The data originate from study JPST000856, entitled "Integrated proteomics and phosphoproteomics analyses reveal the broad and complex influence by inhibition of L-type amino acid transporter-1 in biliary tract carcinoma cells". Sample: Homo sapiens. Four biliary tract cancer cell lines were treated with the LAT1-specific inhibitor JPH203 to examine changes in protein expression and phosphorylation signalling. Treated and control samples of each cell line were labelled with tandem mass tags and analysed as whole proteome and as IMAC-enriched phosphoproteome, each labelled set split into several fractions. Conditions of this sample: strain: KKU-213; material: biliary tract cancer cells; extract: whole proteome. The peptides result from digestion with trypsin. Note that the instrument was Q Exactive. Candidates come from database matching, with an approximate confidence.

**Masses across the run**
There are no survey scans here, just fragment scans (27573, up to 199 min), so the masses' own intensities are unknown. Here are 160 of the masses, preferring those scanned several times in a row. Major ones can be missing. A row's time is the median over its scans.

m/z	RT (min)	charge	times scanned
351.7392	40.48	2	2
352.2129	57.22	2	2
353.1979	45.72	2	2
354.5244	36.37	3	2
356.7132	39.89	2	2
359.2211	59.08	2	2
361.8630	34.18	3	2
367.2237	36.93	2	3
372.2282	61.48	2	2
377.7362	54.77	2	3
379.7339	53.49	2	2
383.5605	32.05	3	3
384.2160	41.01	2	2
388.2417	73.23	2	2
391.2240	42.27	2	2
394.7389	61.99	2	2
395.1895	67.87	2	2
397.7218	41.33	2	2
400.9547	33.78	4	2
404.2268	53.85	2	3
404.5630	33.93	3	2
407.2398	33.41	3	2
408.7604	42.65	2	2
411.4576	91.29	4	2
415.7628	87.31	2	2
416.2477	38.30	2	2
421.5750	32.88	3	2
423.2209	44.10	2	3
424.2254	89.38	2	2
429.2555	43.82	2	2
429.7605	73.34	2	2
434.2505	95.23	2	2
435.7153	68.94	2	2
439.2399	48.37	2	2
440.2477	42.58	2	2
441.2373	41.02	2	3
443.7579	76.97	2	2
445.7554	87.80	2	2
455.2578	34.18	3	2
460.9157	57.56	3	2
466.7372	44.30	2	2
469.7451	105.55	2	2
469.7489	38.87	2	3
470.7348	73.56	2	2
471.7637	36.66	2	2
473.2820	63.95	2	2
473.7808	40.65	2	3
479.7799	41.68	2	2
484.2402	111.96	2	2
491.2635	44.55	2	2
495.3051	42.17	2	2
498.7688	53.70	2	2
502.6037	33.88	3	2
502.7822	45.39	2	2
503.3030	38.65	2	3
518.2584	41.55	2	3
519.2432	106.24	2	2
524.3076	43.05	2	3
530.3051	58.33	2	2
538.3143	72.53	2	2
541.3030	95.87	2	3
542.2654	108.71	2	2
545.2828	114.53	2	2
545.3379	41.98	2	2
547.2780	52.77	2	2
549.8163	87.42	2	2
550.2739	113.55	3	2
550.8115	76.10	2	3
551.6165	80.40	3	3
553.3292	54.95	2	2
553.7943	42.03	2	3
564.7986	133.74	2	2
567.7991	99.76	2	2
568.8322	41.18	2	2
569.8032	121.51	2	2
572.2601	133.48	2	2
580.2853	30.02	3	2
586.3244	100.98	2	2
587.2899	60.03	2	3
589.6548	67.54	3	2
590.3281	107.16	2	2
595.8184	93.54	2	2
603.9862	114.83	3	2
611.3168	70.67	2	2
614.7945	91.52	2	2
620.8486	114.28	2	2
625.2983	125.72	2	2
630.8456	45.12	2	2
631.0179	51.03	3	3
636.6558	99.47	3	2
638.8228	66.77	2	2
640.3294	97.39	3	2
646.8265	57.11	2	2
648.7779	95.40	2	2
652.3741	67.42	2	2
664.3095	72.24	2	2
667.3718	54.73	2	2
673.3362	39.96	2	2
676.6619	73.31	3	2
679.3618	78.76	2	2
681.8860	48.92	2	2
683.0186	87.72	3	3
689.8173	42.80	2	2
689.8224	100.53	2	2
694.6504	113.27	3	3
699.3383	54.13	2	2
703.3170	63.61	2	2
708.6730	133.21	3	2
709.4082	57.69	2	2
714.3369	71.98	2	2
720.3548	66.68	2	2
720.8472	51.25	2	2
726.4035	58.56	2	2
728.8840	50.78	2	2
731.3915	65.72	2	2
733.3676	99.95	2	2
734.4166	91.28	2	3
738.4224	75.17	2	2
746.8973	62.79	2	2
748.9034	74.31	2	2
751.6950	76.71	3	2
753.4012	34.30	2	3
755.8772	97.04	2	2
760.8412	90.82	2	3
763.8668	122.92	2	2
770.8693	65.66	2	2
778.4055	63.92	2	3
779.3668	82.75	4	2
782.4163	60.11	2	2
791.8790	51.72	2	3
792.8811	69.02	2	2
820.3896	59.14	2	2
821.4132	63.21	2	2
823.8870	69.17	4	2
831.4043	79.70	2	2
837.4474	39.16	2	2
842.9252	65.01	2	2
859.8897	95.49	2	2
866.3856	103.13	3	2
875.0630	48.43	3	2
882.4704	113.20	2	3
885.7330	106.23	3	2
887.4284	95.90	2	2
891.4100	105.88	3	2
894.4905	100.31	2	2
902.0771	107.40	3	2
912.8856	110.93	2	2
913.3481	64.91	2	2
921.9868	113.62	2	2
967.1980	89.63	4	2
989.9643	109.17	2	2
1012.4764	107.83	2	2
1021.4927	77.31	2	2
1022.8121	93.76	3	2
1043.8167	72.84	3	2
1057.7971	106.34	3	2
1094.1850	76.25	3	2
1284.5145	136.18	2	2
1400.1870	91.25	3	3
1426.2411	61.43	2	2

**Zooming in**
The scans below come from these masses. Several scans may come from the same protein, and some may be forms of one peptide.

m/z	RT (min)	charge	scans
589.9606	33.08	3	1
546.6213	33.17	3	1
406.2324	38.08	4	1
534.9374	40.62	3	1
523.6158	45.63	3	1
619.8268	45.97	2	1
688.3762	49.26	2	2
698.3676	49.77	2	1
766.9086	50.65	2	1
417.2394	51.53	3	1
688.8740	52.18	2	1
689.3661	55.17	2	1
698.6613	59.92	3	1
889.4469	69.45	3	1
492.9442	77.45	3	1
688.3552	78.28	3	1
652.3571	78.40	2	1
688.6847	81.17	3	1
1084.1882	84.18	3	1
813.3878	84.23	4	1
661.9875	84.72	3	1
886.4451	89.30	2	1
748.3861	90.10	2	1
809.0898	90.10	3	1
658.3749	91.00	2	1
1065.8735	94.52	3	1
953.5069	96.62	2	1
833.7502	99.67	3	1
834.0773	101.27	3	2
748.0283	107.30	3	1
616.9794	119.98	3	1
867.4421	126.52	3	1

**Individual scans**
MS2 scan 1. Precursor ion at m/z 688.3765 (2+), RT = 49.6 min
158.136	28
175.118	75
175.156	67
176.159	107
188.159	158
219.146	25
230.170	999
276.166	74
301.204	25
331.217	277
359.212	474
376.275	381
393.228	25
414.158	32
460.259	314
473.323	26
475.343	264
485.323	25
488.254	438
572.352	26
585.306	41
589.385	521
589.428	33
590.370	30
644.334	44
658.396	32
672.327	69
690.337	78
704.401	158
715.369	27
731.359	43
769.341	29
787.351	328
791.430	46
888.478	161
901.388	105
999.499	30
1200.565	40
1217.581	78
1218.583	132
What each peak is: {"y1+ +K(tmt)": 376.275, "y2+ +V": 475.343, "y3+ +N": 589.385, "b1+ +(tmt)-E": 359.212, "b2+ +E": 488.254, "b3+ +P": 585.306, "a1+": 331.217, "a2+": 460.259, "internal-PSN(deam)N": 414.158, "tag ion": 230.170}
Candidate peptides:
1) (tmt)-EEPSN(deam)NVK(tmt) (confidence 0.99)
Source protein: Importin subunit beta-1 (KPNB1, Q14974)

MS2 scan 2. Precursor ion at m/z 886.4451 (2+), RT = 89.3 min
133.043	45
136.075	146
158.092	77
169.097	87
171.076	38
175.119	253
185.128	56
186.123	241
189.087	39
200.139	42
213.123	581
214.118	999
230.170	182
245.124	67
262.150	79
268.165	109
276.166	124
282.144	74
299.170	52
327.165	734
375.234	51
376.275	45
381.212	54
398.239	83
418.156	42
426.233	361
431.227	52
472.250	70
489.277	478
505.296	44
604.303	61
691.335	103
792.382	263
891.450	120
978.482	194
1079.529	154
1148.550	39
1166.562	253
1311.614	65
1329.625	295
What each peak is: {"y1+ +R": 175.119, "y2+ +S": 262.150, "y3+ +L": 375.234, "y4+ +N": 489.277, "y5+ +D": 604.303, "y6+ +S": 691.335, "y7+ +T": 792.382, "y8+ +V": 891.450, "y9+ +S": 978.482, "y10+ +T": 1079.529, "y11+ +S": 1166.562, "y12+ +Y": 1329.625, "y1-NH3+": 158.092, "y2-NH3+": 245.124, "y4-NH3+": 472.250, "y11-H2O+": 1148.550, "y12-H2O+": 1311.614, "internal-ST-H2O": 171.076, "internal-ST": 189.087, "internal-TSDN": 418.156, "immonium Y": 136.075, "tag ion": 230.170}
Candidate peptides:
1) (tmt)-NVYSTSVTSDNLSR (confidence 0.90)
Source protein: Microtubule-associated protein RP/EB family member 1 (MAPRE1, Q15691)

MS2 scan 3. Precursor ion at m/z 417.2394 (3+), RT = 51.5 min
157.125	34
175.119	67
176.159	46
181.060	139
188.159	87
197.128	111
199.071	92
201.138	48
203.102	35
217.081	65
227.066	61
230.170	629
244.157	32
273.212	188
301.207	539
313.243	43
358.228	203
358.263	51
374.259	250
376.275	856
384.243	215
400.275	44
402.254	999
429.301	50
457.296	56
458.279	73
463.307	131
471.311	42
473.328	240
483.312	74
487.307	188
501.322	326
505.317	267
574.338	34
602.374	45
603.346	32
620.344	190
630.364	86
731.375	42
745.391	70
What each peak is: {"y1+ +K(tmt)": 376.275, "y2+ +E": 505.317, "y3+ +D": 620.344, "b1+ +(tmt)-A": 301.207, "b2+ +T": 402.254, "b3+ +V": 501.322, "b4+ +E": 630.364, "b5+ +D": 745.391, "y1-H2O+": 358.263, "y2-H2O+": 487.307, "y2-H2O++": 244.157, "y4-H2O+": 731.375, "b2-H2O+": 384.243, "b3-H2O+": 483.312, "a1+": 273.212, "a2+": 374.259, "a3+": 473.328, "a4+": 602.374, "tag ion": 230.170}
Candidate peptides:
1) (tmt)-ATVEDEK(tmt) (confidence 0.99)
Source protein: Heat shock cognate 71 kDa protein (HSPA8, P11142)

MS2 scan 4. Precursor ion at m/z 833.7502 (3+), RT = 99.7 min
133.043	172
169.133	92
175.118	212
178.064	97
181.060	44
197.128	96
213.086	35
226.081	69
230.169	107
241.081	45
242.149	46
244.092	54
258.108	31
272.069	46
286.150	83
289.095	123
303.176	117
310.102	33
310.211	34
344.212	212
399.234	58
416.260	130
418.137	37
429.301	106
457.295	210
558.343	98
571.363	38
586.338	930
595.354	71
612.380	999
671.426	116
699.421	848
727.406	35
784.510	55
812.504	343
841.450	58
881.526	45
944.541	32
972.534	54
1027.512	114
What each peak is: {"y1+ +R": 175.118, "y2+ +Q": 303.176, "y3+ +L": 416.260, "y5+ +PV": 612.380, "y6+ +D": 727.406, "y7+ +N": 841.450, "y9+ +GE": 1027.512, "b1+ +(tmt)-N": 344.212, "b2+ +I": 457.295, "b3+ +E": 586.338, "b4+ +L": 699.421, "b5+ +I": 812.504, "b6+ +C(cam)": 972.534, "y2-NH3+": 286.150, "y3-NH3+": 399.234, "y5-NH3+": 595.354, "a2+": 429.301, "a3+": 558.343, "a4+": 671.426, "a5+": 784.510, "a6+": 944.541, "internal-PV-CO": 169.133, "internal-PV": 197.128, "internal-DP": 213.086, "internal-EN-H2O": 226.081, "internal-LQ": 242.149, "internal-EN": 244.092, "internal-QE": 258.108, "internal-C(cam)Q": 289.095, "internal-PVL": 310.211, "internal-C(cam)QE": 418.137, "immonium C(cam)": 133.043, "tag ion": 230.169}
Candidate peptides:
1) (tmt)-NIELIC(cam)QENEGENDPVLQR (confidence 0.99)
Source protein: Microtubule-associated protein RP/EB family member 1 (MAPRE1, Q15691)

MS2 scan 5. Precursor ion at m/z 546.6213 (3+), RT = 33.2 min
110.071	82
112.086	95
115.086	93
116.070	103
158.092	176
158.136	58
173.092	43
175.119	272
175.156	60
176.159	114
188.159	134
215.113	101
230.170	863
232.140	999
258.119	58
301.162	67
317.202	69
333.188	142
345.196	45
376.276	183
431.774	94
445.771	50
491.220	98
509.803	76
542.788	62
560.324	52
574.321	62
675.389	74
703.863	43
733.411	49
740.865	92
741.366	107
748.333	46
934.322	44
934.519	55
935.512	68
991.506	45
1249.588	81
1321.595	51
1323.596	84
What each peak is: {"y1+ +R": 175.119, "y2+ +G": 232.140, "y5+ +SGN(deam)": 491.220, "b1+ +(tmt)-S": 317.202, "b4++ +K(tmt)SE": 445.771, "b5++ +Q": 509.803, "b6++ +E": 574.321, "b9++ +SGN(deam)": 703.863, "y1-NH3+": 158.092, "y2-NH3+": 215.113, "immonium R-NH3": 112.086, "tag ion": 230.170}
Candidate peptides:
1) (tmt)-SK(tmt)SEQESGN(deam)GR (confidence 0.99)
Source protein: Isoform 2 of Transformation/transcription domain-associated protein (TRRAP, Q9Y4A5-2) (or a close relative)

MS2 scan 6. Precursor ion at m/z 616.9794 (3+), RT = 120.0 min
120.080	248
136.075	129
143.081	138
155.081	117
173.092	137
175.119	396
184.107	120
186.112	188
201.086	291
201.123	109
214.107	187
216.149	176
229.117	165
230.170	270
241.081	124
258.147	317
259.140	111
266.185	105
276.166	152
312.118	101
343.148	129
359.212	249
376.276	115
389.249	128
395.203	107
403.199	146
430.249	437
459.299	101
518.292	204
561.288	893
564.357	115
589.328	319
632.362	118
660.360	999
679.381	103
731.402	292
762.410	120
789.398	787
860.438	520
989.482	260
What each peak is: {"y1+ +R": 175.119, "y2+ +T": 276.166, "y3+ +I": 389.249, "y4+ +E": 518.292, "y5+ +A": 589.328, "y7+ +AA": 731.402, "b1+ +(tmt)-E": 359.212, "b2+ +A": 430.249, "b3+ +M": 561.288, "b4+ +V": 660.360, "b5+ +Q(deam)": 789.398, "b6+ +A": 860.438, "b7+ +E": 989.482, "y2-NH3+": 259.140, "a4+": 632.362, "internal-AA": 143.081, "internal-Q(deam)A-CO": 173.092, "internal-Q(deam)A": 201.086, "internal-VQ(deam)-CO": 201.123, "internal-VQ(deam)": 229.117, "tag ion": 230.170}
Candidate peptides:
1) (tmt)-EAMVQ(deam)AEEAAAEITR (confidence 0.98)
Source protein: Nucleolar protein 56 (NOP56, O00567)

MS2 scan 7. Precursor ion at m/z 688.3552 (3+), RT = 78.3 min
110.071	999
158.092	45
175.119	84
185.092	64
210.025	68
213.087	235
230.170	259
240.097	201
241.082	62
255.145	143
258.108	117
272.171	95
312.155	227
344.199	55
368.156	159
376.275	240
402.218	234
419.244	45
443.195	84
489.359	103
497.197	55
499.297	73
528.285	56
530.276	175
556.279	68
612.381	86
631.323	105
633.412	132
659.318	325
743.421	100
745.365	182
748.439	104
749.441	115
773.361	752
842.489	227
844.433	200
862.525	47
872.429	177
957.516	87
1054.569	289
What each peak is: {"y1+ +R": 175.119, "y2+ +P": 272.171, "y4+ +VQ": 499.297, "y5+ +L": 612.381, "y6+ +M": 743.421, "y7+ +V": 842.489, "y8+ +D": 957.516, "y9+ +P": 1054.569, "b2+ +(tmt)-GD": 402.218, "b3+ +Q": 530.276, "b4+ +E": 659.318, "b5+ +N": 773.361, "b6+ +V": 872.429, "y1-NH3+": 158.092, "y2-NH3+": 255.145, "a4+": 631.323, "a5+": 745.365, "a6+": 844.433, "internal-PD-CO": 185.092, "internal-PD": 213.087, "internal-QE-H2O": 240.097, "internal-QE": 258.108, "internal-PDV": 312.155, "internal-VML": 344.199, "internal-PDVM": 443.195, "internal-PDVML": 556.279, "immonium H": 110.071, "tag ion": 230.170}
Candidate peptides:
1) (tmt)-GDQENVHPDVMLVQPR (confidence 0.99)
Source protein: Importin subunit beta-1 (KPNB1, Q14974)

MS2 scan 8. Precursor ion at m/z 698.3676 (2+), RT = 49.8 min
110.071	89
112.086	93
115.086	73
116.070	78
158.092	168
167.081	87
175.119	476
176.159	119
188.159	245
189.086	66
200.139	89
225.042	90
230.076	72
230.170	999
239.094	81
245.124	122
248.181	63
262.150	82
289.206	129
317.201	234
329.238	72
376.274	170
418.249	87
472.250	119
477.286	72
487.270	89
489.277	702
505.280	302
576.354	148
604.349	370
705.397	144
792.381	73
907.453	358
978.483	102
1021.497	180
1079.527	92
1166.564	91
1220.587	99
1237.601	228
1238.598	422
Relative to scan 2, this peptide measures about 376.15 Da lighter. Shared peaks include that scan's y1+, y2+, y4+, y7+, y9+ and y10+.
What each peak is: {"y1+ +R": 175.119, "y2+ +S": 262.150, "y4+ +NL": 489.277, "y7+ +TSD": 792.381, "y9+ +SV": 978.483, "y10+ +T": 1079.527, "b1+ +(tmt)-S": 317.201, "b2+ +T": 418.249, "b3+ +S": 505.280, "b4+ +V": 604.349, "b5+ +T": 705.397, "b7+ +SD": 907.453, "b8+ +N": 1021.497, "y1-NH3+": 158.092, "y2-NH3+": 245.124, "y4-NH3+": 472.250, "b3-H2O+": 487.270, "a1+": 289.206, "a3+": 477.286, "a4+": 576.354, "internal-TS": 189.086, "internal-DN": 230.076, "immonium R-NH3": 112.086, "tag ion": 230.170}
Candidate peptides:
1) (tmt)-STSVTSDNLSR (confidence 0.99)
Source protein: Microtubule-associated protein RP/EB family member 1 (MAPRE1, Q15691)

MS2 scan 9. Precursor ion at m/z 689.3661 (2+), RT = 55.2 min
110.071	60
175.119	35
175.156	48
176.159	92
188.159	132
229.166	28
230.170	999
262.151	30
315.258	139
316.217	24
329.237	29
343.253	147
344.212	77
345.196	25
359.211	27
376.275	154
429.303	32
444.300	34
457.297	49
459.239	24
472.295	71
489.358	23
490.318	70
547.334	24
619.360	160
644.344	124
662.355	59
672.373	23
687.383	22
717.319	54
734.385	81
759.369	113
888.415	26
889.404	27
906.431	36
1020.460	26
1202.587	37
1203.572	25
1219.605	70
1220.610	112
What each peak is: {"y1+ +K(tmt)": 376.275, "y2+ +N": 490.318, "y3+ +E": 619.360, "y4+ +N(deam)": 734.385, "y6+ +GD": 906.431, "b1+ +(tmt)-I": 343.253, "b2+ +E": 472.295, "b4+ +GD": 644.344, "b5+ +N(deam)": 759.369, "b6+ +E": 888.415, "y6-NH3+": 889.404, "a1+": 315.258, "a2+": 444.300, "tag ion": 230.170}
Candidate peptides:
1) (tmt)-IEGDN(deam)ENK(tmt) (confidence 0.99)
Source protein: RNA-binding protein FXR1 (FXR1, P51114)

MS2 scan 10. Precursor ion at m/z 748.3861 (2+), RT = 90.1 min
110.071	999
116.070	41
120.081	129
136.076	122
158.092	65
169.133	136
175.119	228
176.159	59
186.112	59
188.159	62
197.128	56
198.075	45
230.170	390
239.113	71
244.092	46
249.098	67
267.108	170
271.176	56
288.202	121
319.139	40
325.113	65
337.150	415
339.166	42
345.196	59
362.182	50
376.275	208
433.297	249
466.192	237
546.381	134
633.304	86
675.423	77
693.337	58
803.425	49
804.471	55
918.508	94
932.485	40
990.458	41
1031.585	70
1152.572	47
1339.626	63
What each peak is: {"y1+ +R": 175.119, "y2+ +L": 288.202, "b1+ +(tmt)-D": 345.196, "b4+ +SSN": 633.304, "b7+ +VEE": 990.458, "y1-NH3+": 158.092, "y2-NH3+": 271.176, "immonium F": 120.081, "tag ion": 230.170}
Candidate peptides:
1) (tmt)-DSSNVEEAFLR (confidence 0.99)
Source protein: Ras-related protein Rab-43 (RAB43, Q86YS6)

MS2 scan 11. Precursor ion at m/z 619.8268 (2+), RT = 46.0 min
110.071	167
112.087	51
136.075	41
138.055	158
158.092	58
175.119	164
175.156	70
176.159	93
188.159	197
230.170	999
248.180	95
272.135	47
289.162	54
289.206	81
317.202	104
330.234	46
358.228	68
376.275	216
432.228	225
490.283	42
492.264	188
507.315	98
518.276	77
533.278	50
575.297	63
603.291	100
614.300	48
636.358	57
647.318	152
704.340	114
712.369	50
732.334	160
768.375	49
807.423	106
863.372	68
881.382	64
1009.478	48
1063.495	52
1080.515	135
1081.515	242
What each peak is: {"y1+ +K(tmt)": 376.275, "y2+ +M": 507.315, "y3+ +E": 636.358, "y5+ +GN": 807.423, "b1+ +(tmt)-S": 317.202, "b2+ +D": 432.228, "b4+ +GN": 603.291, "b5+ +E": 732.334, "b6+ +M": 863.372, "y2-NH3+": 490.283, "a1+": 289.206, "a4+": 575.297, "a5+": 704.340, "tag ion": 230.170}
Candidate peptides:
1) (tmt)-SDGNEMK(tmt) (confidence 0.99)
Source protein: Isoform 2 of Transformation/transcription domain-associated protein (TRRAP, Q9Y4A5-2)

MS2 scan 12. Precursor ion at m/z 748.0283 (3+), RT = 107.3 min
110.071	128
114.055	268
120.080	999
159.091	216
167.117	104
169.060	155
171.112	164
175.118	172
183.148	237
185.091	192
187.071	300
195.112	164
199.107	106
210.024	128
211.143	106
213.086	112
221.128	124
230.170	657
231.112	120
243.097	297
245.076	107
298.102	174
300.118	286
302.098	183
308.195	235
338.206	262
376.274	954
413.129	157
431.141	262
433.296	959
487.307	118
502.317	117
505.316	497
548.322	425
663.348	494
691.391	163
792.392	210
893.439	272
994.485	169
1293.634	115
What each peak is: {"y1+ +K(tmt)": 376.274, "y2+ +E": 505.316, "y3+ +W": 691.391, "b1+ +(ac)-A": 114.055, "b2+ +E": 243.097, "b3+ +G": 300.118, "y2-H2O+": 487.307, "internal-GED": 302.098, "internal-PPL": 308.195, "internal-EGED": 431.141, "immonium W": 159.091, "tag ion": 230.170}
Candidate peptides:
1) (ac)-AEGEDVPPLPTSSGDGWEK(tmt) (confidence 0.90)
Source protein: TBC1 domain family member 23 (TBC1D23, Q9NUY8)

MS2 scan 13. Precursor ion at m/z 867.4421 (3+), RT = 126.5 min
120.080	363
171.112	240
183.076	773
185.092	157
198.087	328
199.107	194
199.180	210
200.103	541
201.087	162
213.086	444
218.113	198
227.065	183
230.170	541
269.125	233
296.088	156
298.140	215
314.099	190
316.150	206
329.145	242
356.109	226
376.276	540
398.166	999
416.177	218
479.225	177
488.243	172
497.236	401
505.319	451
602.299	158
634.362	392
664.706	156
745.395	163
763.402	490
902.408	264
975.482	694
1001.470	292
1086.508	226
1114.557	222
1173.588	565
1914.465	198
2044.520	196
What each peak is: {"y1+ +K(tmt)": 376.276, "y2+ +E": 505.319, "y3+ +E": 634.362, "y4+ +E": 763.402, "y6+ +PD": 975.482, "y6++": 488.243, "y8+ +PT": 1173.588, "b2+ +(ac)-SA": 201.087, "b3+ +Q": 329.145, "b4+ +S": 416.177, "y4-H2O+": 745.395, "b2-H2O+": 183.076, "b4-H2O+": 398.166, "b5-H2O+": 497.236, "internal-PT-CO": 171.112, "internal-PD-CO": 185.092, "internal-PT": 199.107, "internal-AQ": 200.103, "internal-PD": 213.086, "internal-SVE-H2O": 298.140, "internal-SVE": 316.150, "tag ion": 230.170}
Candidate peptides:
1) (ac)-SAQSVEEDSILIIPTPDEEEK(tmt) (confidence 0.90)
Source protein: Zinc finger protein 24 (ZNF24, P17028)

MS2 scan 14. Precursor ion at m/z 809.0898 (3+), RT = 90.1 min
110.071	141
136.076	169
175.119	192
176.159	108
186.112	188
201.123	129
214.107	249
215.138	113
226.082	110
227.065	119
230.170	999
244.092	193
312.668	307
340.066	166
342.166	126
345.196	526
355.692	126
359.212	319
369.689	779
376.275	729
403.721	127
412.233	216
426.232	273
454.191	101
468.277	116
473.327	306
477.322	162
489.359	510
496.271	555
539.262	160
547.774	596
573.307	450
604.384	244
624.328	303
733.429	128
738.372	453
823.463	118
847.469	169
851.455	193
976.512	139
What each peak is: {"y1+ +K(tmt)": 376.275, "y2+ +L": 489.359, "y3+ +D": 604.384, "y4+ +E": 733.429, "y5+ +N": 847.469, "y6+ +E": 976.512, "b1+ +(tmt)-E": 359.212, "b2+ +H": 496.271, "b3+ +Q": 624.328, "b3++": 312.668, "b4+ +N": 738.372, "b4++": 369.689, "b5+ +I": 851.455, "b5++": 426.232, "b7++ +QD": 547.774, "b7-NH3++": 539.262, "a2+": 468.277, "a5+": 823.463, "internal-QD": 244.092, "immonium H": 110.071, "tag ion": 230.170}
Candidate peptides:
1) (tmt)-EHQNIQDLEIENEDLK(tmt) (confidence 0.99)
Source protein: Uveal autoantigen with coiled-coil domains and ankyrin repeats (UACA, Q9BZF9)

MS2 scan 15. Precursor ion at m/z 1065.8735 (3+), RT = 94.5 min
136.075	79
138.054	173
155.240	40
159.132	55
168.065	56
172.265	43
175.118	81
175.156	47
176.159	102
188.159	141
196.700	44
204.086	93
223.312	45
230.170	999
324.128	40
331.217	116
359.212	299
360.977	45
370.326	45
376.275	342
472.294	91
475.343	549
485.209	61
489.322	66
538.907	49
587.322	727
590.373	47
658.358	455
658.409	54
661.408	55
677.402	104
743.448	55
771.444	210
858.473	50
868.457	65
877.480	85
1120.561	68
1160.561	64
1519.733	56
What each peak is: {"y1+ +K(tmt)": 376.275, "y2+ +V": 475.343, "y3+ +D": 590.373, "y4+ +S": 677.402, "y6+ +AE": 877.480, "y8+ +NE": 1120.561, "y11++ +K(tmt)EE": 868.457, "b1+ +(tmt)-E": 359.212, "b2+ +L": 472.294, "b3+ +D": 587.322, "b4+ +A": 658.358, "b5+ +I": 771.444, "b6+ +S": 858.473, "y16-H2O++": 1160.561, "a1+": 331.217, "a5+": 743.448, "tag ion": 230.170}
Candidate peptides:
1) (tmt)-ELDAISTNEEEK(tmt)EENEAESDVK(tmt) (confidence 0.99)
Source protein: DNA primase small subunit (PRIM1, P49642)

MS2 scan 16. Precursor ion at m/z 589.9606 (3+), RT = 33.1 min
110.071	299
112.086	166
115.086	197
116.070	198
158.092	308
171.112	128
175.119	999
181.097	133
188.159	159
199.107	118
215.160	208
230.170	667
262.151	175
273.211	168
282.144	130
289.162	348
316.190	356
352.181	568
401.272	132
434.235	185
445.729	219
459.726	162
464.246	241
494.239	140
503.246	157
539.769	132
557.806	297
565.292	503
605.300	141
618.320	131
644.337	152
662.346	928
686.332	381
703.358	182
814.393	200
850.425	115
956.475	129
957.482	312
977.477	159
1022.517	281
What each peak is: {"y1+ +R": 175.119, "y4+ +TST": 464.246, "y5+ +T": 565.292, "y6+ +P": 662.346, "y8+ +ST": 850.425, "b4+": 703.358, "b4++": 352.181, "b7++ +AGS": 459.726, "b8++ +S": 503.246, "y1-NH3+": 158.092, "y6-H2O+": 644.337, "b4-NH3+": 686.332, "b6-NH3+": 814.393, "b8-H2O++": 494.239, "internal-TP-CO": 171.112, "internal-TP-H2O": 181.097, "internal-TP": 199.107, "immonium R-NH3": 112.086, "tag ion": 230.170}
Candidate peptides:
1) (tmt)-RDSDAGSSTPTTSTR (confidence 0.99)
Source protein: SWI/SNF-related matrix-associated actin-dependent regulator of chromatin subfamily A member 4 (SMARCA4, P51532)

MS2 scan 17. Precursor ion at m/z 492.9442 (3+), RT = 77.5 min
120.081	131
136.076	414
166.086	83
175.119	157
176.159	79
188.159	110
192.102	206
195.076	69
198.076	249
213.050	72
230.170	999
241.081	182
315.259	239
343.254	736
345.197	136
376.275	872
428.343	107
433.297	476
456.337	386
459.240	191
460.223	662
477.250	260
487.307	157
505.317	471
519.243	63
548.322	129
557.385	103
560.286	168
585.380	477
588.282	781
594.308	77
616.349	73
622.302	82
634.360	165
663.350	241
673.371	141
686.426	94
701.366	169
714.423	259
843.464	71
What each peak is: {"y1+ +K(tmt)": 376.275, "y2+ +E": 505.317, "y3+ +E": 634.360, "b1+ +(tmt)-L": 343.254, "b2+ +I": 456.337, "b3+ +E": 585.380, "b4+ +E": 714.423, "b5+ +E": 843.464, "y2-H2O+": 487.307, "y3-H2O+": 616.349, "a1+": 315.259, "a2+": 428.343, "a3+": 557.385, "a4+": 686.426, "tag ion": 230.170}
Candidate peptides:
1) (tmt)-LIEEEEEK(tmt) (confidence 0.80)
2) (tmt)-LLEEEEEK(tmt) (confidence 0.20)
The sequence fits with Ile and with Leu.
Source protein: Nucleolar protein 10 (NOL10, Q9BSC4) (or a close relative)

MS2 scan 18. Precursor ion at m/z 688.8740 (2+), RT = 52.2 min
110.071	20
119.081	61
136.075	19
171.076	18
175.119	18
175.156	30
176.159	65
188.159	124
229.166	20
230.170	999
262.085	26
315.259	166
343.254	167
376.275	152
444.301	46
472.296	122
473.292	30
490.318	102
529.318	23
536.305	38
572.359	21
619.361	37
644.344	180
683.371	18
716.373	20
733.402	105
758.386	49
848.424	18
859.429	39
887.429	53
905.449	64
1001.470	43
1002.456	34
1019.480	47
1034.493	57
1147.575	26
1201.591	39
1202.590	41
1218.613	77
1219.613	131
Compared with scan 9, the neutral mass is about 0.98 Da lighter. Recurring here: that scan's b1+, b2+, b4+, y1+, y2+ and y3+. Shifted by that mass: scan 9's b5+ to 758.386, b6+ to 887.429, y4+ to 733.402, y6+ to 905.449.
What each peak is: {"y1+ +K(tmt)": 376.275, "y2+ +N": 490.318, "y3+ +E": 619.361, "y4+ +N": 733.402, "y5+ +D": 848.424, "y6+ +G": 905.449, "y7+ +E": 1034.493, "b1+ +(tmt)-I": 343.254, "b2+ +E": 472.296, "b3+ +G": 529.318, "b4+ +D": 644.344, "b5+ +N": 758.386, "b6+ +E": 887.429, "b7+ +N": 1001.470, "y2-NH3+": 473.292, "y4-NH3+": 716.373, "a1+": 315.259, "a2+": 444.301, "a6+": 859.429, "tag ion": 230.170}
Candidate peptides:
1) (tmt)-IEGDNENK(tmt) (confidence 0.99)
Source protein: RNA-binding protein FXR1 (FXR1, P51114)

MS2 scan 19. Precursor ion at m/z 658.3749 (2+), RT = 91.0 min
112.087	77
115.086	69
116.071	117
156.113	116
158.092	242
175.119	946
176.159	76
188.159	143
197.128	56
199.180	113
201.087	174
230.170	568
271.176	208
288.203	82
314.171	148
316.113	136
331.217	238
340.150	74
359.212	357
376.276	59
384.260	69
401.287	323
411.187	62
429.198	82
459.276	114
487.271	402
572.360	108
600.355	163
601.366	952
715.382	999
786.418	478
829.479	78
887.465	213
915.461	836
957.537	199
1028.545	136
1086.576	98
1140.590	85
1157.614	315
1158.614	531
What each peak is: {"y1+ +R": 175.119, "y2+ +L": 288.203, "y3+ +L": 401.287, "y5+ +AE": 601.366, "y7+ +LD": 829.479, "y8+ +Q": 957.537, "b1+ +(tmt)-E": 359.212, "b2+ +Q": 487.271, "b3+ +L": 600.355, "b4+ +D": 715.382, "b5+ +A": 786.418, "b6+ +E": 915.461, "b7+ +L": 1028.545, "y1-NH3+": 158.092, "y2-NH3+": 271.176, "y3-NH3+": 384.260, "a1+": 331.217, "a2+": 459.276, "a3+": 572.360, "a6+": 887.465, "internal-AE": 201.087, "internal-AEL": 314.171, "internal-DAE": 316.113, "internal-LDAE": 429.198, "immonium R-NH3": 112.087, "tag ion": 230.170}
Candidate peptides:
1) (tmt)-EQLDAELLR (confidence 0.99)
Source protein: DNA-directed RNA polymerase I subunit RPA43 (POLR1F, Q3B726)

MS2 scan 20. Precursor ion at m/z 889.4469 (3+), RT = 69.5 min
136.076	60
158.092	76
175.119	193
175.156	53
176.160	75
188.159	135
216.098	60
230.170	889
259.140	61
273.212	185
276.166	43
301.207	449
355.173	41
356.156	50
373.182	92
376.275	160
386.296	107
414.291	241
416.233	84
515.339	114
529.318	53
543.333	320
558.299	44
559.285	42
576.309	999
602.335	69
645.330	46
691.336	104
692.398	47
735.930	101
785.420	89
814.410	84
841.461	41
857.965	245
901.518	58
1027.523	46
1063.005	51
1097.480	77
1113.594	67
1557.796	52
What each peak is: {"y1+ +R": 175.119, "y2+ +T": 276.166, "y5+ +SVN": 576.309, "y6+ +N(deam)": 691.336, "y9+ +ENY": 1097.480, "b1+ +(tmt)-A": 301.207, "b2+ +I": 414.291, "b3+ +E": 543.333, "b8++": 692.398, "y1-NH3+": 158.092, "y2-NH3+": 259.140, "y3-NH3+": 373.182, "y5-H2O+": 558.299, "y5-NH3+": 559.285, "a1+": 273.212, "a2+": 386.296, "a3+": 515.339, "internal-NT": 216.098, "internal-PQK(tmt)EE": 841.461, "immonium Y": 136.076, "tag ion": 230.170}
Candidate peptides:
1) (tmt)-AIEPQK(tmt)EEADENYN(deam)SVNTR (confidence 0.99)
Source protein: Syntaxin-4 (STX4, Q12846)

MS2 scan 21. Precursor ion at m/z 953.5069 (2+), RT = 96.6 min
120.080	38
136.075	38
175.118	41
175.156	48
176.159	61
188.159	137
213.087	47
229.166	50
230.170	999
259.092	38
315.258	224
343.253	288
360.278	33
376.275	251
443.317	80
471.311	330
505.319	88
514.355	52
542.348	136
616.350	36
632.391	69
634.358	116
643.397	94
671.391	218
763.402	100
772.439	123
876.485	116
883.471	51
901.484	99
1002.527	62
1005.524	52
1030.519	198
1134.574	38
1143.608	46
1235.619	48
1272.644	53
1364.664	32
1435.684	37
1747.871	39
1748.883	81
What each peak is: {"y1+ +K(tmt)": 376.275, "y2+ +E": 505.319, "y3+ +E": 634.358, "y4+ +E": 763.402, "y5+ +L": 876.485, "y6+ +E": 1005.524, "y7+ +E": 1134.574, "y8+ +T": 1235.619, "y9+ +E": 1364.664, "y10+ +A": 1435.684, "b1+ +(tmt)-L": 343.253, "b2+ +Q": 471.311, "b3+ +A": 542.348, "b4+ +E": 671.391, "b5+ +T": 772.439, "b6+ +E": 901.484, "b7+ +E": 1030.519, "b8+ +L": 1143.608, "b9+ +E": 1272.644, "y3-H2O+": 616.350, "b6-H2O+": 883.471, "a1+": 315.258, "a2+": 443.317, "a3+": 514.355, "a4+": 643.397, "a7+": 1002.527, "internal-EE": 259.092, "tag ion": 230.170}
Candidate peptides:
1) (tmt)-LQAETEELEEEK(tmt) (confidence 0.99)
Source protein: Fos-related antigen 2 (FOSL2, P15408)

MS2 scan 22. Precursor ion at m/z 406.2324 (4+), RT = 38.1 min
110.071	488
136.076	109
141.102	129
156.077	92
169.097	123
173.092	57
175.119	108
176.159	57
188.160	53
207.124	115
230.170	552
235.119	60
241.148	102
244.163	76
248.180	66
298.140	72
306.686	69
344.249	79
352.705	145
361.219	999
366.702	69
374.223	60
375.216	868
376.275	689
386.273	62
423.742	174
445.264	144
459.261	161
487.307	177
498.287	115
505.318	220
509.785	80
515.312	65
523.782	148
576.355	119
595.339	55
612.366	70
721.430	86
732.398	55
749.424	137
What each peak is: {"y1+ +K(tmt)": 376.275, "y2+ +E": 505.318, "y3+ +A": 576.355, "b1+ +(tmt)-R": 386.273, "b2+ +E": 515.312, "b3+ +P": 612.366, "b3++": 306.686, "b4+ +H": 749.424, "b4++": 375.216, "b5++ +P": 423.742, "b6++ +A": 459.261, "b7++ +E": 523.782, "y2-H2O+": 487.307, "b2-NH3+": 498.287, "b3-NH3+": 595.339, "b4-NH3+": 732.398, "b4-NH3++": 366.702, "a4+": 721.430, "internal-PA-CO": 141.102, "internal-PA": 169.097, "internal-PH-CO": 207.124, "internal-PH": 235.119, "internal-PAE": 298.140, "immonium H": 110.071, "tag ion": 230.170}
Candidate peptides:
1) (tmt)-REPHPAEAEK(tmt) (confidence 0.99)
Source protein: Myelin expression factor 2 (MYEF2, Q9P2K5)

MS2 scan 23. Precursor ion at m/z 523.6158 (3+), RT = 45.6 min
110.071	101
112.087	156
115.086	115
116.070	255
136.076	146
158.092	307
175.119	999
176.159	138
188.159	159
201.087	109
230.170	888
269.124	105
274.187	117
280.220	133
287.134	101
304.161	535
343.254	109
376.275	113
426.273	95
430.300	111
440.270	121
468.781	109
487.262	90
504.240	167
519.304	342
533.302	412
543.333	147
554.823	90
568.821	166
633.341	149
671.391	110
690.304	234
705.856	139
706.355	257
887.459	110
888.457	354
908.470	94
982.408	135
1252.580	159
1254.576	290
What each peak is: {"y1+ +R": 175.119, "y2+ +E": 304.161, "y4+ +AE": 504.240, "y6+ +GE": 690.304, "y8+ +YE": 982.408, "b3++ +(tmt)-K(tmt)YE": 440.270, "b4++ +G": 468.781, "b5++ +E": 533.302, "b6++ +A": 568.821, "b7++ +E": 633.341, "y1-NH3+": 158.092, "y2-NH3+": 287.134, "internal-EA": 201.087, "immonium R-NH3": 112.087, "immonium Y": 136.076, "tag ion": 230.170}
Candidate peptides:
1) (tmt)-K(tmt)YEGEAEER (confidence 0.99)
Source protein: Amphiregulin (AREG, P15514)

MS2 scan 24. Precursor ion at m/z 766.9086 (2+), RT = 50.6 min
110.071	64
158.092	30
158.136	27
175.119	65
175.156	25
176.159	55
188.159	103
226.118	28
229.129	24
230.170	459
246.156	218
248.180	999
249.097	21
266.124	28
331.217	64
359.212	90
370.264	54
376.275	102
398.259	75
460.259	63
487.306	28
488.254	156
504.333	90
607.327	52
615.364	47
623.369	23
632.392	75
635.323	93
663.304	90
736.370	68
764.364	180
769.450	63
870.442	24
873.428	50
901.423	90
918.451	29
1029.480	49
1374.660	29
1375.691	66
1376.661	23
What each peak is: {"y1+ +K(tmt)": 376.275, "y2+ +Q": 504.333, "y3+ +Q": 632.392, "y4+ +H": 769.450, "b1+ +(tmt)-E": 359.212, "b2+ +E": 488.254, "b3+ +F": 635.323, "b4+ +E": 764.364, "b5+ +H": 901.423, "b6+ +Q": 1029.480, "y2-NH3+": 487.306, "y3-NH3+": 615.364, "a1+": 331.217, "a2+": 460.259, "a3+": 607.327, "a4+": 736.370, "a5+": 873.428, "immonium H": 110.071, "tag ion": 230.170}
Candidate peptides:
1) (tmt)-EEFEHQQK(tmt) (confidence 0.99)
Source protein: Heat shock cognate 71 kDa protein (HSPA8, P11142)

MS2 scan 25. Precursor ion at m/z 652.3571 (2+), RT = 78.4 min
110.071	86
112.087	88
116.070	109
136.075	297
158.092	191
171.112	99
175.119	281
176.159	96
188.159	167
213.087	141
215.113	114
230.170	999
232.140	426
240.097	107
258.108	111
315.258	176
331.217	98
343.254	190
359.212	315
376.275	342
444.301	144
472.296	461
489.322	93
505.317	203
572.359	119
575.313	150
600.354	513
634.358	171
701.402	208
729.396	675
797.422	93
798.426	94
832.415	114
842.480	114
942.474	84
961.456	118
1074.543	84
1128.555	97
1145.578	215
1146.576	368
What each peak is: {"y1+ +R": 175.119, "y2+ +G": 232.140, "y5+ +LTE": 575.313, "y7+ +QE": 832.415, "y8+ +E": 961.456, "b1+ +(tmt)-L": 343.254, "b2+ +E": 472.296, "b3+ +Q": 600.354, "b4+ +E": 729.396, "b5+ +L": 842.480, "y1-NH3+": 158.092, "y2-NH3+": 215.113, "a1+": 315.258, "a2+": 444.301, "a3+": 572.359, "a4+": 701.402, "internal-EQ-H2O": 240.097, "internal-EQ": 258.108, "immonium R-NH3": 112.087, "tag ion": 230.170}
Candidate peptides:
1) (tmt)-LEQELTEGR (confidence 0.99)
Source protein: Tripartite motif-containing protein 26 (TRIM26, Q12899)

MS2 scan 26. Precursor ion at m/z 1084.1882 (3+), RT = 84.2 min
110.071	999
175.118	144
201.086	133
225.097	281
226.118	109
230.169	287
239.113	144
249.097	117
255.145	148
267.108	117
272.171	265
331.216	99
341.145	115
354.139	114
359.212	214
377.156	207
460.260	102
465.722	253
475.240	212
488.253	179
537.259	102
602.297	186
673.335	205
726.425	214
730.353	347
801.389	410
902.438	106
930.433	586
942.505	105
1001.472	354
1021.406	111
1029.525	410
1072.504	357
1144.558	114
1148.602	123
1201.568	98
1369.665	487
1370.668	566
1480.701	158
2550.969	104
What each peak is: {"y1+ +R": 175.118, "y2+ +P": 272.171, "y8+": 726.425, "y10+ +SE": 942.505, "y11+ +S": 1029.525, "y12+ +D": 1144.558, "y14+ +PQ": 1369.665, "b1+ +(tmt)-E": 359.212, "b2+ +E": 488.253, "b3+ +N": 602.297, "b4+ +A": 673.335, "b5+ +G": 730.353, "b6+ +A": 801.389, "b7+ +E": 930.433, "b8+ +A": 1001.472, "b9+ +A": 1072.504, "y2-NH3+": 255.145, "y15-NH3+": 1480.701, "a1+": 331.216, "a2+": 460.260, "a7+": 902.438, "internal-AE": 201.086, "internal-SH": 225.097, "internal-QP": 226.118, "internal-HE-CO": 239.113, "internal-HE-H2O": 249.097, "internal-HE": 267.108, "internal-PQD": 341.145, "internal-SHE": 354.139, "immonium H": 110.071, "tag ion": 230.169, "y14+ M+1": 1370.668}
Candidate peptides:
1) (tmt)-EENAGAEAAQSLSHEQPQDSSEAGAAALPR (confidence 0.99)
Source protein: Protein TASOR (TASOR, Q9UK61)

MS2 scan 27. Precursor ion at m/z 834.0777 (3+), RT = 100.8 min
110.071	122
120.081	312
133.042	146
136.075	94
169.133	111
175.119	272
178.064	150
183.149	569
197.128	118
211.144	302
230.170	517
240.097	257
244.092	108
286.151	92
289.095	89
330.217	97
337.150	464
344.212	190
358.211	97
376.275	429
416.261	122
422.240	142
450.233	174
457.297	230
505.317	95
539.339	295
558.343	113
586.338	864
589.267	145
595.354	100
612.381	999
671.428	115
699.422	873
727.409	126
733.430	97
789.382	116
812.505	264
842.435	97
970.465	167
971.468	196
Relative to scan 4, this peptide measures about 0.98 Da heavier. Shared peaks include that scan's b2+, b3+, b4+, b5+, y1+, y3+, y5+ and y6+. Shifted by that mass: that scan's y7+ to 842.435.
What each peak is: {"y1+ +R": 175.119, "y3+ +LQ": 416.261, "y5+ +PV": 612.381, "y6+ +D": 727.409, "y7+ +N(deam)": 842.435, "b1+ +(tmt)-N": 344.212, "b2+ +I": 457.297, "b3+ +E": 586.338, "b4+ +L": 699.422, "b5+ +I": 812.505, "y2-NH3+": 286.151, "y5-NH3+": 595.354, "a3+": 558.343, "a4+": 671.428, "internal-PV-CO": 169.133, "internal-PV": 197.128, "internal-EN": 244.092, "internal-C(cam)Q": 289.095, "immonium C(cam)": 133.042, "tag ion": 230.170}
Candidate peptides:
1) (tmt)-NIELIC(cam)QENEGEN(deam)DPVLQR (confidence 0.98)
Source protein: Microtubule-associated protein RP/EB family member 1 (MAPRE1, Q15691)

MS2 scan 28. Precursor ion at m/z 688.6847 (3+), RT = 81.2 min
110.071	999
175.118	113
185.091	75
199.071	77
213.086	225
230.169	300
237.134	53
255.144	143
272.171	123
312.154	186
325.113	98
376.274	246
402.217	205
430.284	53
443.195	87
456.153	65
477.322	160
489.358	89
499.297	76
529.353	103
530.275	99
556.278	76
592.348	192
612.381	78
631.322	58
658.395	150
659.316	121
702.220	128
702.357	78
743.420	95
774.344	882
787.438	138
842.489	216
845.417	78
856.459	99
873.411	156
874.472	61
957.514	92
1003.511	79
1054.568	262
Compared with scan 7, this peptide measures about 0.99 Da heavier. Shared peaks include scan 7's y1+, y2+, y4+, y5+, y6+, y7+, y8+ and y9+. Moved by the same mass: scan 7's b5+ to 774.344, b6+ to 873.411.
What each peak is: {"y1+ +R": 175.118, "y2+ +P": 272.171, "y4+ +VQ": 499.297, "y5+ +L": 612.381, "y6+ +M": 743.420, "y7+ +V": 842.489, "y8+ +D": 957.514, "y9+ +P": 1054.568, "b2+ +(tmt)-GD": 402.217, "b3+ +Q": 530.275, "b4+ +E": 659.316, "b5+ +N(deam)": 774.344, "b6+ +V": 873.411, "y2-NH3+": 255.144, "a4+": 631.322, "a6+": 845.417, "internal-PD-CO": 185.091, "internal-PD": 213.086, "internal-VH": 237.134, "internal-PDV": 312.154, "internal-PDVM": 443.195, "internal-PDVML": 556.278, "immonium H": 110.071, "tag ion": 230.169}
Candidate peptides:
1) (tmt)-GDQEN(deam)VHPDVMLVQPR (confidence 0.99)
Source protein: Importin subunit beta-1 (KPNB1, Q14974)

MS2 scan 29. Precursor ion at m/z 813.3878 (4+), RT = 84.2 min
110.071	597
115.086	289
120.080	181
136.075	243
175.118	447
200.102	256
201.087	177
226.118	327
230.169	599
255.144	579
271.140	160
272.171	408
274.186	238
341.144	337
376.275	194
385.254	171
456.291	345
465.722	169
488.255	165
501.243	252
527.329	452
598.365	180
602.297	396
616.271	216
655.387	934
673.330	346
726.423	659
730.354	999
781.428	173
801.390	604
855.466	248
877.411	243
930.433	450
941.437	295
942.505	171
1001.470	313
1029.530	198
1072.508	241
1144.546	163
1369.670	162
The same neutral mass as scan 26, in a different charge state and at about the same time. Recurring here: scan 26's b9+, y1+, y2+, y8+, y10+, y11+, y12+ and y14+.
What each peak is: {"y1+ +R": 175.118, "y2+ +P": 272.171, "y3+ +L": 385.254, "y4+ +A": 456.291, "y5+ +A": 527.329, "y6+ +A": 598.365, "y7+ +G": 655.387, "y8+ +A": 726.423, "y9+ +E": 855.466, "y10+ +S": 942.505, "y11+ +S": 1029.530, "y12+ +D": 1144.546, "y14+ +PQ": 1369.670, "b2+ +(tmt)-EE": 488.255, "b3+ +N": 602.297, "b4+ +A": 673.330, "b5+ +G": 730.354, "b6+ +A": 801.390, "b7+ +E": 930.433, "b8+ +A": 1001.470, "b9+ +A": 1072.508, "b15++": 877.411, "b16++ +Q": 941.437, "y2-NH3+": 255.144, "internal-AQ": 200.102, "internal-AE": 201.087, "internal-QP": 226.118, "internal-AAQ": 271.140, "internal-PQD": 341.144, "immonium H": 110.071, "tag ion": 230.169}
Candidate peptides:
1) (tmt)-EENAGAEAAQSLSHEQPQDSSEAGAAALPR (confidence 0.99)
Source protein: Protein TASOR (TASOR, Q9UK61)

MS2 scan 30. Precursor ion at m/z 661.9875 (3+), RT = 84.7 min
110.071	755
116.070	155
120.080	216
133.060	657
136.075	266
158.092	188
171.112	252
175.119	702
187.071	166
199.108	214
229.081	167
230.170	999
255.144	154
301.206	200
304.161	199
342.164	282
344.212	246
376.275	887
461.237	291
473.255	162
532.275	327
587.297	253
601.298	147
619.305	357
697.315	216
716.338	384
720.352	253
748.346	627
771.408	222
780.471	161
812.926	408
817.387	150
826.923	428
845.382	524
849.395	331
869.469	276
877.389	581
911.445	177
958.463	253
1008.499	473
What each peak is: {"y1+ +R": 175.119, "y2+ +E": 304.161, "y5+ +TYE": 697.315, "y7+ +TL": 911.445, "y8+ +P": 1008.499, "b1+ +(tmt)-A": 301.206, "b2+ +C(cam)": 461.237, "b3+ +A": 532.275, "b4+ +S": 619.305, "b5+ +E": 748.346, "b6+ +E": 877.389, "y1-NH3+": 158.092, "b4-H2O+": 601.298, "a5+": 720.352, "a6+": 849.395, "immonium Y": 136.075, "tag ion": 230.170}
Candidate peptides:
1) (tmt)-AC(cam)ASEEVPTLTYEER (confidence 0.99)
Source protein: Leucine-zipper-like transcriptional regulator 1 (LZTR1, Q8N653)

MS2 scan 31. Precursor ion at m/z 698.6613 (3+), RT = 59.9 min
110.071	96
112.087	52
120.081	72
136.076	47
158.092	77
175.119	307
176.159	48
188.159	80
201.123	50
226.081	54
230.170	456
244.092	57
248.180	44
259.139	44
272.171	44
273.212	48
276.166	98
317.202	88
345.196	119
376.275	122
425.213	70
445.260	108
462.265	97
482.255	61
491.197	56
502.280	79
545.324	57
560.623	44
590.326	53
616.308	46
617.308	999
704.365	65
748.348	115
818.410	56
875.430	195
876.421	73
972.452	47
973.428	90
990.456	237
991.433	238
What each peak is: {"y1+ +R": 175.119, "y2+ +T": 276.166, "y4+ +SV": 462.265, "y5+ +Q": 590.326, "y6+ +N": 704.365, "y7+ +N": 818.410, "y8+ +G": 875.430, "y9+ +N(deam)": 990.456, "b1+ +(tmt)-S": 317.202, "b2+ +Q": 445.260, "b3+ +G": 502.280, "b4+ +D": 617.308, "b5+ +M": 748.348, "b7+ +QD": 991.433, "y1-NH3+": 158.092, "y2-NH3+": 259.139, "y9-H2O+": 972.452, "b7-H2O+": 973.428, "internal-VT": 201.123, "internal-QD": 244.092, "immonium R-NH3": 112.087, "tag ion": 230.170}
Candidate peptides:
1) (tmt)-SQGDMQDLN(deam)GNNQSVTR (confidence 0.99)
Source protein: Signal transducer and activator of transcription 3 (STAT3, P40763)

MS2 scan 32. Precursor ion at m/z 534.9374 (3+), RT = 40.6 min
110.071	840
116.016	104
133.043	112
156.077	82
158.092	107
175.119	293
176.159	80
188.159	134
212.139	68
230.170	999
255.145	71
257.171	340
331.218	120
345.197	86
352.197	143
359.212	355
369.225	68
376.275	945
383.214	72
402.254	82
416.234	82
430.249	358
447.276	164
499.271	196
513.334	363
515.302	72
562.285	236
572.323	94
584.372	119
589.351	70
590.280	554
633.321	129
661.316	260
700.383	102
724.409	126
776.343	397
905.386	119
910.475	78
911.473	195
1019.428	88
What each peak is: {"y1+ +K(tmt)": 376.275, "y2+ +H": 513.334, "y2++": 257.171, "y3+ +A": 584.372, "b1+ +(tmt)-E": 359.212, "b2+ +A": 430.249, "b3+ +C(cam)": 590.280, "b4+ +A": 661.316, "b5+ +N(deam)": 776.343, "b6+ +E": 905.386, "b7+ +N": 1019.428, "a1+": 331.218, "a2+": 402.254, "a3+": 562.285, "a4+": 633.321, "immonium H": 110.071, "immonium C(cam)": 133.043, "tag ion": 230.170}
Candidate peptides:
1) (tmt)-EAC(cam)AN(deam)ENAHK(tmt) (confidence 0.98)
Source protein: RNA-binding protein FXR1 (FXR1, P51114)

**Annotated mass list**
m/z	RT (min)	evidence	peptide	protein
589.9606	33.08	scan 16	(tmt)-RDSDAGSSTPTTSTR	SMARCA4
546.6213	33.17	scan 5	(tmt)-SK(tmt)SEQESGN(deam)GR	TRRAP (or a close relative)
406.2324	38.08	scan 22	(tmt)-REPHPAEAEK(tmt)	MYEF2
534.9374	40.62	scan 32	(tmt)-EAC(cam)AN(deam)ENAHK(tmt)	FXR1
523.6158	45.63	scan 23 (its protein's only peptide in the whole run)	(tmt)-K(tmt)YEGEAEER	AREG (rests on one peptide)
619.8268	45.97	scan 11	(tmt)-SDGNEMK(tmt)	TRRAP
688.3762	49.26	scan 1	(tmt)-EEPSN(deam)NVK(tmt)	KPNB1
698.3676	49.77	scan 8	(tmt)-STSVTSDNLSR	MAPRE1
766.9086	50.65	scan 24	(tmt)-EEFEHQQK(tmt)	HSPA8
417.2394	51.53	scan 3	(tmt)-ATVEDEK(tmt)	HSPA8
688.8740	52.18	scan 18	(tmt)-IEGDNENK(tmt)	FXR1
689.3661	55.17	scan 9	(tmt)-IEGDN(deam)ENK(tmt)	FXR1
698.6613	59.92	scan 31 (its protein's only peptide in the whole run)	(tmt)-SQGDMQDLN(deam)GNNQSVTR	STAT3 (rests on one peptide)
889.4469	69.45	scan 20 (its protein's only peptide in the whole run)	(tmt)-AIEPQK(tmt)EEADENYN(deam)SVNTR	STX4 (rests on one peptide)
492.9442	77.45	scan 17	(tmt)-LIEEEEEK(tmt) (I or L uncertain)	NOL10 (or a close relative)
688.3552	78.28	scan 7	(tmt)-GDQENVHPDVMLVQPR	KPNB1
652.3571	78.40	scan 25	(tmt)-LEQELTEGR	TRIM26
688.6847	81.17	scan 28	(tmt)-GDQEN(deam)VHPDVMLVQPR	KPNB1
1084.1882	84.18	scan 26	(tmt)-EENAGAEAAQSLSHEQPQDSSEAGAAALPR	TASOR
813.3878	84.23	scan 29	(tmt)-EENAGAEAAQSLSHEQPQDSSEAGAAALPR	TASOR
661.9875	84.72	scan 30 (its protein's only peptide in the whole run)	(tmt)-AC(cam)ASEEVPTLTYEER	LZTR1 (rests on one peptide)
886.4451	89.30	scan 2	(tmt)-NVYSTSVTSDNLSR	MAPRE1
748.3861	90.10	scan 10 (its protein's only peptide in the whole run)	(tmt)-DSSNVEEAFLR	RAB43 (rests on one peptide)
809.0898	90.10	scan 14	(tmt)-EHQNIQDLEIENEDLK(tmt)	UACA
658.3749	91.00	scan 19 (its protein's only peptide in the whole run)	(tmt)-EQLDAELLR	POLR1F (rests on one peptide)
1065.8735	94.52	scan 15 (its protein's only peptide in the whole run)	(tmt)-ELDAISTNEEEK(tmt)EENEAESDVK(tmt)	PRIM1 (rests on one peptide)
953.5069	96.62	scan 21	(tmt)-LQAETEELEEEK(tmt)	FOSL2
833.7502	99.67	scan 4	(tmt)-NIELIC(cam)QENEGENDPVLQR	MAPRE1
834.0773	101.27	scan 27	(tmt)-NIELIC(cam)QENEGEN(deam)DPVLQR	MAPRE1
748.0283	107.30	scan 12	(ac)-AEGEDVPPLPTSSGDGWEK(tmt)	TBC1D23
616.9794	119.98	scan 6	(tmt)-EAMVQ(deam)AEEAAAEITR	NOP56
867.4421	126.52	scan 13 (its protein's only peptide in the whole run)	(ac)-SAQSVEEDSILIIPTPDEEEK(tmt)	ZNF24 (rests on one peptide)

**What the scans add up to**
- Scans 1, 7 and 28: 2 peptides of Importin subunit beta-1 (KPNB1, Q14974). These scans cover residues 184-191 and 778-793 of its 876 residues.
- Scans 2, 4, 8 and 27: 3 peptides of Microtubule-associated protein RP/EB family member 1 (MAPRE1, Q15691). These scans cover residues 4-17 and 223-241 of its 268 residues.
- Scans 3 and 24: 2 peptides of Heat shock cognate 71 kDa protein (HSPA8, P11142). These scans cover residues 551-557 and 590-597 of its 646 residues.
- Scans 5 and 11: 2 peptides of Isoform 2 of Transformation/transcription domain-associated protein (TRRAP, Q9Y4A5-2). These scans cover residues 432-442 and 1488-1494 of its 3830 residues. 1 of the peptides could also come from a close relative.
- Scans 9, 18 and 32: 2 peptides of RNA-binding protein FXR1 (FXR1, P51114). These scans cover residues 139-148 and 318-325 of its 621 residues.